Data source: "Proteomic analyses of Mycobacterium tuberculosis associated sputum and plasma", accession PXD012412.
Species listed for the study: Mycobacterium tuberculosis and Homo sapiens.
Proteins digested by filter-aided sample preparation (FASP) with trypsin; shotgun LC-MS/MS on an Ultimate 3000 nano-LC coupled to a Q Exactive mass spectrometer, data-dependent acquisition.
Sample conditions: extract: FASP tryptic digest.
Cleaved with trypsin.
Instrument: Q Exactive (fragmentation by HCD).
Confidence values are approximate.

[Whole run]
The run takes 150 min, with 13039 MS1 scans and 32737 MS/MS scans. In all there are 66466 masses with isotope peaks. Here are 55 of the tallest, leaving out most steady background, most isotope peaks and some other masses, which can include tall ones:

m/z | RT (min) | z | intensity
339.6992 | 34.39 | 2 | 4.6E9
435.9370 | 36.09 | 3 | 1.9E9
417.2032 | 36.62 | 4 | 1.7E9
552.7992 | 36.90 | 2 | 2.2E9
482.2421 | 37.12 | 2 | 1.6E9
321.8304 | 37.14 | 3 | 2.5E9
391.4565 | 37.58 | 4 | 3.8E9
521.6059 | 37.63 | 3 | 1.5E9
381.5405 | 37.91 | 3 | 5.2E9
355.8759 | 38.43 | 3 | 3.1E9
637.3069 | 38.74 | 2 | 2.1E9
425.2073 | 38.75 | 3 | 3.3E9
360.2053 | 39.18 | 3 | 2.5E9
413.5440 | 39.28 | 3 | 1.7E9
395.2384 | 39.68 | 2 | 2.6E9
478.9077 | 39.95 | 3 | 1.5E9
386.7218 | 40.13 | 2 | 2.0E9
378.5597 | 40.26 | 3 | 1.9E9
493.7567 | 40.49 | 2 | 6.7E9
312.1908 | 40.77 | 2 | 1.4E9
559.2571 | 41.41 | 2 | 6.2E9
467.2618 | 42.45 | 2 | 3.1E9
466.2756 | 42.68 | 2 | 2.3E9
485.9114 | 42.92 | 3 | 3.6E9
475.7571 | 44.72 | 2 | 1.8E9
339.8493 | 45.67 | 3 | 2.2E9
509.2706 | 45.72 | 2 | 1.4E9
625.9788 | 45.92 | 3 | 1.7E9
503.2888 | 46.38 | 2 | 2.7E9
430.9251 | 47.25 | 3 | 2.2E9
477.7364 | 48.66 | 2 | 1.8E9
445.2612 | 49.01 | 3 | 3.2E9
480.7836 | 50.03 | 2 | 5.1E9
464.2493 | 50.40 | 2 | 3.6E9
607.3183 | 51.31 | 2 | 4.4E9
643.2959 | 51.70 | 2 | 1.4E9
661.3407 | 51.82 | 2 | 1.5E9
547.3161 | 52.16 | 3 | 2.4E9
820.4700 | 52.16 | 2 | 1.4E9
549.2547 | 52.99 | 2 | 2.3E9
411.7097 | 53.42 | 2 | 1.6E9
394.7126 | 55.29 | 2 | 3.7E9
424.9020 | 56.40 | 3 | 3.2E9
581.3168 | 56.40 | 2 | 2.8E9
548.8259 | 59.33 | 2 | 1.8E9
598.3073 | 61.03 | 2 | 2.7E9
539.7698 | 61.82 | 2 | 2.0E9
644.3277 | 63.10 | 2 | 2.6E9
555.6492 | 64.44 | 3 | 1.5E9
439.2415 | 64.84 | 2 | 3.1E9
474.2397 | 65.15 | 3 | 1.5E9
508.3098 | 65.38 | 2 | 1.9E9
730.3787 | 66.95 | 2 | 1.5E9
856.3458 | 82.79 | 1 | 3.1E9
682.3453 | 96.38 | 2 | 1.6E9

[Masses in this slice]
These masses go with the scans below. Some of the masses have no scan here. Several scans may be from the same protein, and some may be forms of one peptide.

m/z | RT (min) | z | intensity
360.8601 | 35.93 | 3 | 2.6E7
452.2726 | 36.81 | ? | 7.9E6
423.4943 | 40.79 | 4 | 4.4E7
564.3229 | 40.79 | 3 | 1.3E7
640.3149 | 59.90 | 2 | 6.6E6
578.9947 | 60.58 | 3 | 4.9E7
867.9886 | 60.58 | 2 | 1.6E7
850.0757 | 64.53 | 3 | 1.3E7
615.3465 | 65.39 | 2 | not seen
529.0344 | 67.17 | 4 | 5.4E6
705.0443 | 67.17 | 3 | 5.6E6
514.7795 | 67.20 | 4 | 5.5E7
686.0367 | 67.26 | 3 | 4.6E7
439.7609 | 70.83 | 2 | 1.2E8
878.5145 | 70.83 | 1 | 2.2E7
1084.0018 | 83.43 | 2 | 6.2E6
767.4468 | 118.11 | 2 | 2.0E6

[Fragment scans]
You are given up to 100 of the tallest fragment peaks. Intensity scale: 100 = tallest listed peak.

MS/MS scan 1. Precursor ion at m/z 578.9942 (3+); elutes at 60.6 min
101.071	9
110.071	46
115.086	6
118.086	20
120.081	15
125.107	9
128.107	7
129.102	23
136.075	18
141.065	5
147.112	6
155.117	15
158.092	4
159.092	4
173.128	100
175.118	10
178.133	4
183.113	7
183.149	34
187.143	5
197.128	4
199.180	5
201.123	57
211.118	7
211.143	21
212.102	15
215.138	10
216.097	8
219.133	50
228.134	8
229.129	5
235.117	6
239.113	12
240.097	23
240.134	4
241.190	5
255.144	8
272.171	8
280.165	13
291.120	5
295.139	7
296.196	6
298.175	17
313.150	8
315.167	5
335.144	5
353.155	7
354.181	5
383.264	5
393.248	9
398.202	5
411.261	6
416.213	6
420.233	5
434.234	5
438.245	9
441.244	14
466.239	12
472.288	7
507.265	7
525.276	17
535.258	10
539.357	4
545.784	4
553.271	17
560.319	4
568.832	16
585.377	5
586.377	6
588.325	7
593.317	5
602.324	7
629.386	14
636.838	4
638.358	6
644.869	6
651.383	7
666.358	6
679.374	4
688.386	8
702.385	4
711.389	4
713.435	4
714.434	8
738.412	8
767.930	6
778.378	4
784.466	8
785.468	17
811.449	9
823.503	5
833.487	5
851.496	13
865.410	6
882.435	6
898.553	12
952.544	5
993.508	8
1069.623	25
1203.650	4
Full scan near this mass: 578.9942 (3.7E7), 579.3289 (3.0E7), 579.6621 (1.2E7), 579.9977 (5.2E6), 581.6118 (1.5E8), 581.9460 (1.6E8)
Marked peaks:
  118.086 y1 +V
  219.133 y2 +T
  629.386 y6
  1069.623 y10
  711.389 y13++ +NTH
  767.930 y14++ +I
  811.449 y15++ +S
  201.123 b2 +LS
  666.358 b6
  1203.650 b11
  602.324 b11++
  702.385 b13++ +LS
  183.113 b2-H2O
  296.196 b3-H2O
  593.317 b11-H2O++
  173.128 a2
  638.358 a6
  280.165 int. PLS-H2O
  295.139 int. PSQ-H2O
  298.175 int. PLS
  313.150 int. PSQ
  315.167 int. SIN
  335.144 int. NTH-H2O
  353.155 int. NTH
  411.261 int. PLSI
  416.213 int. SINT
  441.244 int. PSQK
  466.239 int. INTH
  651.383 int. PSQKPL
  101.071 imm. Q
  110.071 imm. H
Candidate sequences: {"LSINTHPSQKPLSITV": "secure"}

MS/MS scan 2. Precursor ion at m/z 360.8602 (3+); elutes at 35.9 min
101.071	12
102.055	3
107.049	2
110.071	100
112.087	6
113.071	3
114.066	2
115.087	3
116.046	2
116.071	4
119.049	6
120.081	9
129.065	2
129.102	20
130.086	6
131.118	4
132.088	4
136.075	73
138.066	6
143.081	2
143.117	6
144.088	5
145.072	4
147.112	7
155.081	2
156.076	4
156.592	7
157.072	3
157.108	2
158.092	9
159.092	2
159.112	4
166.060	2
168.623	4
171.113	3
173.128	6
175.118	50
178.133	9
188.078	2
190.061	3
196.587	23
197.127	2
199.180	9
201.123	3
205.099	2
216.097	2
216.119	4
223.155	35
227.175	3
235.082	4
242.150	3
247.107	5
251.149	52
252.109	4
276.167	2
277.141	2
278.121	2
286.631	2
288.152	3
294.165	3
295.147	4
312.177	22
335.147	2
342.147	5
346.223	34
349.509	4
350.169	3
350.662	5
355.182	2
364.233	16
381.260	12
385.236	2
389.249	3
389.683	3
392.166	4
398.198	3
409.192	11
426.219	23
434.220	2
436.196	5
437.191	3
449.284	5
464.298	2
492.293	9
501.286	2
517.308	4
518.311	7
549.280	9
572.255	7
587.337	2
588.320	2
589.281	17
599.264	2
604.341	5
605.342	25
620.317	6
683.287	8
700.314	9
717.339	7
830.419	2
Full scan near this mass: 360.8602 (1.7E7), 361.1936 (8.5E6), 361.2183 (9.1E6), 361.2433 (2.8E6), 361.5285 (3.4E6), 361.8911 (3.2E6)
Marked peaks:
  175.118 y1 +R
  312.177 y2 +H
  156.592 y2++
  426.219 y3 +N
  589.281 y4 +Y
  295.147 y4++
  717.339 y5 +Q
  830.419 y6 +L
  251.149 b2 +HL
  364.233 b3 +L
  492.293 b4 +Q
  157.108 y1-H2O
  158.092 y1-NH3
  294.165 y2-H2O
  409.192 y3-NH3
  205.099 y3-NH3++
  572.255 y4-NH3
  286.631 y4-NH3++
  700.314 y5-NH3
  350.662 y5-NH3++
  346.223 b3-H2O
  223.155 a2
  464.298 a4
  355.182 prec-NH3+++
  199.180 int. LL-CO
  227.175 int. LL
  242.150 int. LQ
  252.109 int. NH
  101.071 imm. Q
  110.071 imm. H
  112.087 imm. R-NH3
  136.075 imm. Y
Candidate sequences: {"HLLQYNHR": "secure"}

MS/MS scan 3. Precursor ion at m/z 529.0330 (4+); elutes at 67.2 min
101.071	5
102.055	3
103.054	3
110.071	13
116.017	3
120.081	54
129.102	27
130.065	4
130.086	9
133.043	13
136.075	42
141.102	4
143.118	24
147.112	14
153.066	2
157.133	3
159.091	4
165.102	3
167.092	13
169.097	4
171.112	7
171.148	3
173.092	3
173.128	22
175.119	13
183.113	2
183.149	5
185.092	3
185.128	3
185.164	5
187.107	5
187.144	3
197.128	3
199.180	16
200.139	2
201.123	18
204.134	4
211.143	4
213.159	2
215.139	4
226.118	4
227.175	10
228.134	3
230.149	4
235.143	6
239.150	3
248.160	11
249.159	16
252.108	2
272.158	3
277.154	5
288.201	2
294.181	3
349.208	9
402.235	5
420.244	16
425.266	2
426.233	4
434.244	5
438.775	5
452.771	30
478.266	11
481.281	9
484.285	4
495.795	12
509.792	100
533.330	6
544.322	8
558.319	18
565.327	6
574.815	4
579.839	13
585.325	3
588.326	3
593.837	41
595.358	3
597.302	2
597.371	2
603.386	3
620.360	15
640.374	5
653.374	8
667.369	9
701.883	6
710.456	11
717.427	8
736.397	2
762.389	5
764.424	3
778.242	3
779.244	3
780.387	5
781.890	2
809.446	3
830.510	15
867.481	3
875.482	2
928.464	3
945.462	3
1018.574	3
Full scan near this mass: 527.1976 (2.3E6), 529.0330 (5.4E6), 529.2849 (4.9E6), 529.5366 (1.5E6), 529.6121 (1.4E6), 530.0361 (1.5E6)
Marked peaks:
  147.112 y1 +K
  248.160 y2 +T
  349.208 y3 +T
  420.244 y4 +A
  533.330 y5 +L
  620.360 y6 +S
  780.387 y7 +C[Carbamidomethyl]
  484.285 b4
  597.371 b5 +L
  710.456 b6 +L
  452.771 b7++ +H[Carbamidomethyl]
  1018.574 b8 +N
  509.792 b8++
  558.319 b9++ +P
  593.837 b10++ +A
  667.369 b11++ +F
  129.102 y1-H2O
  130.086 y1-NH3
  230.149 y2-H2O
  402.235 y4-H2O
  239.150 b2-NH3
  120.081 b2-NH3++
  585.325 b10-NH3++
  781.890 b13-H2O++
  141.102 int. PA-CO
  157.133 int. LA-CO
  169.097 int. PA
  173.092 int. AT
  173.128 int. SL-CO
  183.113 int. SL-H2O
  185.128 int. LA
  199.180 int. LL-CO
  201.123 int. SL
  227.175 int. LL
  272.158 int. SLA
  102.055 imm. E
  110.071 imm. H
  133.043 imm. C(cam)
Candidate sequences: {"VRVELLH[Carbamidomethyl]NPAFC[Carbamidomethyl]SLATTK": "probable"}

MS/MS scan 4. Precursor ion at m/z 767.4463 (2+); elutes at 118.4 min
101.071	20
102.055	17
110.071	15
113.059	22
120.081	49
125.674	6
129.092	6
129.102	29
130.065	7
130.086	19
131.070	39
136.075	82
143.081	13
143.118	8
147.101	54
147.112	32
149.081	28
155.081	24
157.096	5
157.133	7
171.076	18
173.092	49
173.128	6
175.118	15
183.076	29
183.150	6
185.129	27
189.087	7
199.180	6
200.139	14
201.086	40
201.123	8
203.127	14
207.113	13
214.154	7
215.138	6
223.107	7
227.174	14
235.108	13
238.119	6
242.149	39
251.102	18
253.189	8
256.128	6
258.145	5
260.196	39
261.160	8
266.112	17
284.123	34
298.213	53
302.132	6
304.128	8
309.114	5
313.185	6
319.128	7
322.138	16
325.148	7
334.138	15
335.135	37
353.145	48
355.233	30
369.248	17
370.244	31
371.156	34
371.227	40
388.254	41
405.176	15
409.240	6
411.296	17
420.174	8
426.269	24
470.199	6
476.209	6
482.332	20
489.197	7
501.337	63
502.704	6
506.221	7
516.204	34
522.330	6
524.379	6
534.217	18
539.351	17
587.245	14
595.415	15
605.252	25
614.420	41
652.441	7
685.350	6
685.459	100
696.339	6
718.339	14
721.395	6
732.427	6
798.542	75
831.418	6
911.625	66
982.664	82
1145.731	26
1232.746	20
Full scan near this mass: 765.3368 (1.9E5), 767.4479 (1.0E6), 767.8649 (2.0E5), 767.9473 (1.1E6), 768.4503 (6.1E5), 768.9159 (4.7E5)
Marked peaks:
  147.112 y1 +K
  260.196 y2 +L
  388.254 y3 +Q
  501.337 y4 +L
  614.420 y5 +L
  685.459 y6 +A
  798.542 y7 +L
  911.625 y8 +L
  982.664 y9 +A
  1145.731 y10 +Y
  1232.746 y11 +S
  201.086 b2 +EA
  302.132 b3 +T
  129.102 y1-H2O
  130.086 y1-NH3
  370.244 y3-H2O
  371.227 y3-NH3
  183.076 b2-H2O
  284.123 b3-H2O
  371.156 b4-H2O
  534.217 b5-H2O
  605.252 b6-H2O
  718.339 b7-H2O
  831.418 b8-H2O
  102.055 a1
  173.092 a2
  157.133 int. AL-CO
  171.076 int. TS-H2O
  185.129 int. AL
  189.087 int. TS
  199.180 int. LL-CO
  207.113 int. YA-CO
  214.154 int. LQ-CO
  223.107 int. SY-CO
  227.174 int. LL
  235.108 int. YA
  242.149 int. LQ
  251.102 int. SY
  298.213 int. ALL
  304.128 int. SYA-H2O
  322.138 int. SYA
  355.233 int. LLQ
  369.248 int. ALLA
  411.296 int. LLAL
  426.269 int. ALLQ
  101.071 imm. Q
  136.075 imm. Y
Candidate sequences: {"EATSYALLALLQLK": "secure"}

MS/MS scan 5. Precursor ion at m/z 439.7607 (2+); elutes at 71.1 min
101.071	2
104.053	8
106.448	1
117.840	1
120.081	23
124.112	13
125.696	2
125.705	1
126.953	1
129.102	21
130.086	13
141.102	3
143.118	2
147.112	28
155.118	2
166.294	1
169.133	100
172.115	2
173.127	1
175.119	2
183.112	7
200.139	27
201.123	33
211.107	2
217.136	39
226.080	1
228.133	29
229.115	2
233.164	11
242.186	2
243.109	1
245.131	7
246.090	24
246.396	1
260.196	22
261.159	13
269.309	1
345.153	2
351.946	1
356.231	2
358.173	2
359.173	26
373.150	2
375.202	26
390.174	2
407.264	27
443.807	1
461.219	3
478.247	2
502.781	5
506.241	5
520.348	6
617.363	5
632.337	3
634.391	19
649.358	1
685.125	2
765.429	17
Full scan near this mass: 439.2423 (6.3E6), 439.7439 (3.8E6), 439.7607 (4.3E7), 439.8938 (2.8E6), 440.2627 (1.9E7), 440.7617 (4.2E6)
Marked peaks:
  147.112 y1 +K
  260.196 y2 +L
  407.264 y3 +F
  520.348 y4 +I
  634.391 y5 +N
  765.429 y6 +M
  245.131 b2 +LM
  359.173 b3 +N
  129.102 y1-H2O
  130.086 y1-NH3
  242.186 y2-H2O
  617.363 y5-NH3
  217.136 a2
  375.202 int. NIF
  506.241 int. MNIF
  104.053 imm. M
  120.081 imm. F
Candidate sequences: {"LMNIFLK": "secure"}

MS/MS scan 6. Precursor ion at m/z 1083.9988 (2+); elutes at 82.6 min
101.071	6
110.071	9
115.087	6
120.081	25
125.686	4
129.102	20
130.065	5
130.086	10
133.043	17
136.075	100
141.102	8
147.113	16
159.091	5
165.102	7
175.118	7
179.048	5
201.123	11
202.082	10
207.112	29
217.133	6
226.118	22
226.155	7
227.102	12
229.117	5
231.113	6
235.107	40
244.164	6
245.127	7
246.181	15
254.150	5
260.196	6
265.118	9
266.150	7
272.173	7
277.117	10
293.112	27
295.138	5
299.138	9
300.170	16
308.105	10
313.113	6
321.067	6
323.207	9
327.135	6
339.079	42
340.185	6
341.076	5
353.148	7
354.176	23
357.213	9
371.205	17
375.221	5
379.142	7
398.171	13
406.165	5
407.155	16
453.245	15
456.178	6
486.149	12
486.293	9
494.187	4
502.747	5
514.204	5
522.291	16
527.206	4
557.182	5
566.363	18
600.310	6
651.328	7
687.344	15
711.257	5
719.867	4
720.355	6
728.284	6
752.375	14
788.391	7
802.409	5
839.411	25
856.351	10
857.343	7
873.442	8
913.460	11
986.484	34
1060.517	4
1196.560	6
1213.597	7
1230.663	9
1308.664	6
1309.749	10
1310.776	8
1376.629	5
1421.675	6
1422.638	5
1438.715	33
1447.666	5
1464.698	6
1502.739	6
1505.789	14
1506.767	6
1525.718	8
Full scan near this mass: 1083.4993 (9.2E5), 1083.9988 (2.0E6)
Marked peaks:
  147.113 y1 +K
  246.181 y2 +V
  375.221 y3 +E
  522.291 y4 +F
  651.328 y5 +E
  752.375 y6 +T
  839.411 y7 +S
  986.484 y8 +F
  1213.597 y10 +QV
  1438.715 y12 +PQ
  719.867 y12++
  235.107 b2 +AY
  398.171 b3 +Y
  527.206 b4 +E
  728.284 b6 +NS
  129.102 y1-H2O
  130.086 y1-NH3
  357.213 y3-H2O
  1196.560 y10-NH3
  1421.675 y12-NH3
  711.257 b6-NH3
  207.112 a2
  354.176 int. PQQ
  407.155 int. YEN
  453.245 int. PQQV
  456.178 int. YYE
  494.187 int. YENS
  600.310 int. PQQVF
  687.344 int. PQQVFS
  101.071 imm. Q
  120.081 imm. F
  136.075 imm. Y
Candidate sequences: {"AYYENSPQQVFSTEFEVK as its M+1 isotope": "favoured", "AYYEN[Deamidated]SPQQVFSTEFEVK": "outside chance"}

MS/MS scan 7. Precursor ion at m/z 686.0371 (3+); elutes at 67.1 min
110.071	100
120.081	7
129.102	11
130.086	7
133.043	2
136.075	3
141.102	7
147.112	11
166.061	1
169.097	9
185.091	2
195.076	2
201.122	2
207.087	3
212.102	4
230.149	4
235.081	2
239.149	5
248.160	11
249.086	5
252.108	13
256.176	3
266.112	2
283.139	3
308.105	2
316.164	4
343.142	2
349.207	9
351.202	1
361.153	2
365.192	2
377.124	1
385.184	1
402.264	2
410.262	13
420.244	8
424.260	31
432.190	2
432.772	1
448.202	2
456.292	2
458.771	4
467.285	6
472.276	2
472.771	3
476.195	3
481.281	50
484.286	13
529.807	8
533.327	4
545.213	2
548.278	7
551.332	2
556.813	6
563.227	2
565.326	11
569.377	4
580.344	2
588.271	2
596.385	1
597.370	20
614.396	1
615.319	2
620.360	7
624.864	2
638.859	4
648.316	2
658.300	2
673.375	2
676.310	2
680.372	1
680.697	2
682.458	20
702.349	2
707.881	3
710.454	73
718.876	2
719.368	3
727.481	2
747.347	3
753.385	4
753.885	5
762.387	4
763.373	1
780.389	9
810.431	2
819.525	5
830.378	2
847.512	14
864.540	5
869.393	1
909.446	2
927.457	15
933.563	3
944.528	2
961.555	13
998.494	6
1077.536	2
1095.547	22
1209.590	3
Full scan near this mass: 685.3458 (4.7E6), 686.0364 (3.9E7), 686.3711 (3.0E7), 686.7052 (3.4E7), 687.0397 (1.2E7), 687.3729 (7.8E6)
Compared with scan 3, the neutral mass is about 57.01 Da lighter. The peaks in common include scan 3's b6, y1, y2, y3, y4, y5, y6 and y7. Moved by the same mass, divided by the ion's charge: that scan's b7++ to 424.260, b8 to 961.555, b8++ to 481.281, b9++ to 529.807, b10++ to 565.326.
Marked peaks:
  147.112 y1 +K
  248.160 y2 +T
  349.207 y3 +T
  420.244 y4 +A
  533.327 y5 +L
  620.360 y6 +S
  780.389 y7 +C[Carbamidomethyl]
  927.457 y8 +F
  998.494 y9 +A
  1095.547 y10 +P
  548.278 y10++
  1209.590 y11 +N
  256.176 b2 +VR
  484.286 b4 +VE
  597.370 b5 +L
  710.454 b6 +L
  847.512 b7 +H
  424.260 b7++
  961.555 b8 +N
  481.281 b8++
  529.807 b9++ +P
  565.326 b10++ +A
  638.859 b11++ +F
  718.876 b12++ +C[Carbamidomethyl]
  762.387 b13++ +S
  129.102 y1-H2O
  130.086 y1-NH3
  230.149 y2-H2O
  909.446 y8-H2O
  1077.536 y10-H2O
  239.149 b2-NH3
  120.081 b2-NH3++
  580.344 b5-NH3
  944.528 b8-NH3
  472.276 b8-H2O++
  472.771 b8-NH3++
  556.813 b10-NH3++
  753.385 b13-H2O++
  456.292 a4
  569.377 a5
  682.458 a6
  933.563 a8
  141.102 int. PA-CO
  169.097 int. PA
  201.122 int. SL
  212.102 int. NP
  252.108 int. HN
  283.139 int. NPA
  308.105 int. FC[Carbamidomethyl]
  316.164 int. PAF
  343.142 int. C[Carbamidomethyl]SL-H2O
  361.153 int. C[Carbamidomethyl]SL
  365.192 int. LHN
  432.190 int. C[Carbamidomethyl]SLA
  476.195 int. PAFC[Carbamidomethyl]
  563.227 int. PAFC[Carbamidomethyl]S
  676.310 int. PAFC[Carbamidomethyl]SL
  110.071 imm. H
  133.043 imm. C(cam)
  753.885 b13-H2O++ isotope
Candidate sequences: {"VRVELLHNPAFC[Carbamidomethyl]SLATTK": "secure"}

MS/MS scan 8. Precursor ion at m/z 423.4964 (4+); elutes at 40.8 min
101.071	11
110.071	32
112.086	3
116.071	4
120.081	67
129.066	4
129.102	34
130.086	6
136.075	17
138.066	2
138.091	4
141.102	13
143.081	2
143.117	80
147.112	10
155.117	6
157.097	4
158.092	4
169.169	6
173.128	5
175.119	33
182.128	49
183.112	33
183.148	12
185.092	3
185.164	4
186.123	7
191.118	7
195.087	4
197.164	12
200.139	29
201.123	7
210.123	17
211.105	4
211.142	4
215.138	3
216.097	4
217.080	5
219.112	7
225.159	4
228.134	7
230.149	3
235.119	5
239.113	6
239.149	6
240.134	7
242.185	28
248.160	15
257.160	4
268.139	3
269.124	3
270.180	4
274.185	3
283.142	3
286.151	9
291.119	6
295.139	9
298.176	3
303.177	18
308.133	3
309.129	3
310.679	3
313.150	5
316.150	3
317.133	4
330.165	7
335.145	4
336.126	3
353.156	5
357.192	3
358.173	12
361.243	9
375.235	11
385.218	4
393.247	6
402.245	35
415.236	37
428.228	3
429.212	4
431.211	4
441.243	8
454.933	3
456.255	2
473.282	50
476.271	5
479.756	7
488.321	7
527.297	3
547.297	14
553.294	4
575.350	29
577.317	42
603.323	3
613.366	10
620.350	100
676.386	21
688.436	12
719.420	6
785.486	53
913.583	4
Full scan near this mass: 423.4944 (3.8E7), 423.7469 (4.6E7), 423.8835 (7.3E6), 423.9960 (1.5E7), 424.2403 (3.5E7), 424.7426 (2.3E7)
Marked peaks:
  175.119 y1 +R
  274.185 y2 +V
  375.235 y3 +T
  488.321 y4 +I
  575.350 y5 +S
  688.436 y6 +L
  785.486 y7 +P
  393.247 y7++
  913.583 y8 +K
  613.366 y11++ +PSQ
  454.933 y12+++ +H
  228.134 b2 +IN
  158.092 y1-NH3
  257.160 y2-NH3
  210.123 b2-H2O
  211.105 b2-NH3
  200.139 a2
  295.139 int. PSQ-H2O
  298.176 int. PLS
  313.150 int. PSQ
  335.145 int. NTH-H2O
  353.156 int. NTH
  441.243 int. PSQK
  101.071 imm. Q
  110.071 imm. H
  112.086 imm. R-NH3
Candidate sequences: {"INTHPSQKPLSITVR": "secure"}

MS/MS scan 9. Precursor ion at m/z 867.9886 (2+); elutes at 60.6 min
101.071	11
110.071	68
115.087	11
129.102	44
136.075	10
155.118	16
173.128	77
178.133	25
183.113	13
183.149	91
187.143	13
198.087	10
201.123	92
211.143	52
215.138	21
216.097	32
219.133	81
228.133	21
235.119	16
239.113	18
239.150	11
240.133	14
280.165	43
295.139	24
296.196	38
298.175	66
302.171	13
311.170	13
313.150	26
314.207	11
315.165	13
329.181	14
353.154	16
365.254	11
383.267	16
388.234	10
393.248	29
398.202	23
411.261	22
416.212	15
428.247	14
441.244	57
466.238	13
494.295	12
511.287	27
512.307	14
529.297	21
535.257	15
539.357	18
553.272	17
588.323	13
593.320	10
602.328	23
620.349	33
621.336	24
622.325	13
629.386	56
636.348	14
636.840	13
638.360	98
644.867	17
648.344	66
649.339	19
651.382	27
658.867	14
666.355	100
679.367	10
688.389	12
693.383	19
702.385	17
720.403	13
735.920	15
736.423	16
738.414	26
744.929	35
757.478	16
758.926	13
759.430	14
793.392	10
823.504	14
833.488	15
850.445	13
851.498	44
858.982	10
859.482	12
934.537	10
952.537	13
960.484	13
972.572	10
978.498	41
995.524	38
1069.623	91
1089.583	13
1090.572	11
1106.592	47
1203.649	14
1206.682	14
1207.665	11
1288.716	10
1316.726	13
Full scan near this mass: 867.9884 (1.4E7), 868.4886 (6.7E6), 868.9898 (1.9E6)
The same neutral mass as scan 1, in a different charge state and at about the same time. The peaks in common include scan 1's b2, b6, b11, b11++, b13++, y2, y6 and y10.
Marked peaks:
  219.133 y2 +TV
  629.386 y6
  757.478 y7 +K
  972.572 y9 +SQ
  1069.623 y10 +P
  1206.682 y11 +H
  201.123 b2 +LS
  314.207 b3 +I
  428.247 b4 +N
  529.297 b5 +T
  666.355 b6 +H
  850.445 b8 +PS
  978.498 b9 +Q
  1106.592 b10 +K
  1203.649 b11 +P
  602.328 b11++
  1316.726 b12 +L
  658.867 b12++
  702.385 b13++ +S
  758.926 b14++ +I
  183.113 b2-H2O
  296.196 b3-H2O
  511.287 b5-H2O
  648.344 b6-H2O
  960.484 b9-H2O
  593.320 b11-H2O++
  693.383 b13-H2O++
  173.128 a2
  638.360 a6
  858.982 prec-H2O++
  859.482 prec-NH3++
  183.149 int. PL-CO
  187.143 int. IT-CO
  198.087 int. NT-H2O
  211.143 int. PL
  215.138 int. IT
  216.097 int. NT
  228.133 int. IN
  235.119 int. HP
  239.113 int. TH
  280.165 int. PLS-H2O
  295.139 int. PSQ-H2O
  298.175 int. PLS
  302.171 int. SIT
  311.170 int. INT-H2O
  313.150 int. PSQ
  315.165 int. SIN
  329.181 int. INT
  353.154 int. NTH
  411.261 int. PLSI
  416.212 int. SINT
  441.244 int. PSQK
  466.238 int. INTH
  512.307 int. PLSIT
  651.382 int. PSQKPL
  101.071 imm. Q
  110.071 imm. H
  759.430 b14++ isotope
Candidate sequences: {"LSINTHPSQKPLSITV": "secure"}

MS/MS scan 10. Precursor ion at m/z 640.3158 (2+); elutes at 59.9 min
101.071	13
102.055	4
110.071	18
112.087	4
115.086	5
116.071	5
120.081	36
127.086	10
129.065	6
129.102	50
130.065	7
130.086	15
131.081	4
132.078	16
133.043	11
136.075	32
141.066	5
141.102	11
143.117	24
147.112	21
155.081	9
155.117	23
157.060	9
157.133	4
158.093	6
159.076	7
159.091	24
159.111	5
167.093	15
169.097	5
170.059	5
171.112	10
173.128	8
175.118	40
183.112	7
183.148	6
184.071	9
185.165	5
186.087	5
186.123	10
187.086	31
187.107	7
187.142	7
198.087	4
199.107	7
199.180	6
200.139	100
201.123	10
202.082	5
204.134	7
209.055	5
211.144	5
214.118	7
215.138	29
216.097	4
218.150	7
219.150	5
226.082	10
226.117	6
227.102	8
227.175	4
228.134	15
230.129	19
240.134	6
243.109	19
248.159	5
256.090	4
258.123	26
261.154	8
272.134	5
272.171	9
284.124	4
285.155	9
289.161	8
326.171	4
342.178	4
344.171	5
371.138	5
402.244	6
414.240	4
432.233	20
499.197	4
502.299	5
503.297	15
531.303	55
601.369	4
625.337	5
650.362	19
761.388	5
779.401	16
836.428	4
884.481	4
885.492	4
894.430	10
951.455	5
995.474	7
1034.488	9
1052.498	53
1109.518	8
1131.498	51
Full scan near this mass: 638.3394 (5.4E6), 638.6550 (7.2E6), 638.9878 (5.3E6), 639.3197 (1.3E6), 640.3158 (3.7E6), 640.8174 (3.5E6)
Marked peaks:
  175.118 y1 +R
  289.161 y2 +N
  402.244 y3 +L
  503.297 y4 +T
  650.362 y5 +F
  779.401 y6 +E
  894.430 y7 +D
  995.474 y8 +T
  1052.498 y9 +G
  228.134 b2 +[Carbamidomethyl]-GI
  285.155 b3 +G
  158.093 y1-NH3
  272.134 y2-NH3
  761.388 y6-H2O
  1034.488 y9-H2O
  200.139 a2
  102.055 imm. E
  112.087 imm. R-NH3
  120.081 imm. F
Candidate sequences: {"[Carbamidomethyl]-GIGTDEFTLNR": "favoured"}

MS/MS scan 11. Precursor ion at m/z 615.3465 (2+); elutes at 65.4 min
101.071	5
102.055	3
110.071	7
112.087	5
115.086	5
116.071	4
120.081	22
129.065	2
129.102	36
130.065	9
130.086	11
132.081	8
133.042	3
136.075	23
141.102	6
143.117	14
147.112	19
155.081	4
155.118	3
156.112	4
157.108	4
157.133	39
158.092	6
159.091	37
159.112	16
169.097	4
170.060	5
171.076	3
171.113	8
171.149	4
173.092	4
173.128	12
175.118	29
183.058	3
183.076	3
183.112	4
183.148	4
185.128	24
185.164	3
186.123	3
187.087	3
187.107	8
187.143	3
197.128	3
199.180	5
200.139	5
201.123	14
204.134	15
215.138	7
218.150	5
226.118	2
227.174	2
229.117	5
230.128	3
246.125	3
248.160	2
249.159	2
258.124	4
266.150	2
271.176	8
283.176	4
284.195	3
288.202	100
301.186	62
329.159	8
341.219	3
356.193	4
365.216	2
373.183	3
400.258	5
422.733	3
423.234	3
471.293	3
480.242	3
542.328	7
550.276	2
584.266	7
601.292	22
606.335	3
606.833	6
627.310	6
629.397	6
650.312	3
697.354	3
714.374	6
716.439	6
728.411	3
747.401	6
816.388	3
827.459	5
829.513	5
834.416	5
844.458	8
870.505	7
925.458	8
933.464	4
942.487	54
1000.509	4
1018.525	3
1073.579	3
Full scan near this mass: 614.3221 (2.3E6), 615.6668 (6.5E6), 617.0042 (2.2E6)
Marked peaks:
  175.118 y1 +R
  288.202 y2 +I
  629.397 y5 +LLD
  1073.579 y9
  373.183 b3 +RSE
  601.292 b5 +ID
  714.374 b6 +L
  827.459 b7 +L
  942.487 b8 +D
  157.108 y1-H2O
  158.092 y1-NH3
  271.176 y2-NH3
  584.266 b5-NH3
  697.354 b6-NH3
  925.458 b8-NH3
  606.335 prec-H2O++
  606.833 prec-NH3++
  102.055 imm. E
  112.087 imm. R-NH3
Candidate sequences: {"RSEIDLLDIR": "secure"}

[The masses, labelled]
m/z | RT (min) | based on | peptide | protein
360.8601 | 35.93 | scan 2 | HLLQYNHR | LGALS3
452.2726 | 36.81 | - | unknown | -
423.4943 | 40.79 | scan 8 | INTHPSQKPLSITVR | C3
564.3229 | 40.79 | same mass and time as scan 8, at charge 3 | INTHPSQKPLSITVR | C3
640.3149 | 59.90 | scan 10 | [Carbamidomethyl]-GIGTDEFTLNR (uncertain) | ANXA3, if the peptide is right
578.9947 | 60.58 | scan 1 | LSINTHPSQKPLSITV | C3
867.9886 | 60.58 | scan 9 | LSINTHPSQKPLSITV | C3
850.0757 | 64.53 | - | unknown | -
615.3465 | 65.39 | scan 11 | RSEIDLLDIR | ANXA3
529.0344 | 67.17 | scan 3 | VRVELLH[Carbamidomethyl]NPAFC[Carbamidomethyl]SLATTK | C3
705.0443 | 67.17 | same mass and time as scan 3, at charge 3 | VRVELLH[Carbamidomethyl]NPAFC[Carbamidomethyl]SLATTK | C3
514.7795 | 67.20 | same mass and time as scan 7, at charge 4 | VRVELLHNPAFC[Carbamidomethyl]SLATTK | C3
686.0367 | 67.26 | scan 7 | VRVELLHNPAFC[Carbamidomethyl]SLATTK | C3
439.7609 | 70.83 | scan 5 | LMNIFLK | C3
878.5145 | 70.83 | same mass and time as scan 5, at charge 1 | LMNIFLK | C3
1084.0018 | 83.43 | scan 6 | AYYENSPQQVFSTEFEVK as its M+1 isotope (modification uncertain) | C3
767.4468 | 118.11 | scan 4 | EATSYALLALLQLK | C3

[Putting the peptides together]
- Scans 1, 3, 4, 5, 6, 7, 8 and 9: 6 peptides of Complement C3 (C3, P01024). These scans cover residues 208-225, 409-425, 790-796, 862-879 and 1231-1244 of its 1663 residues.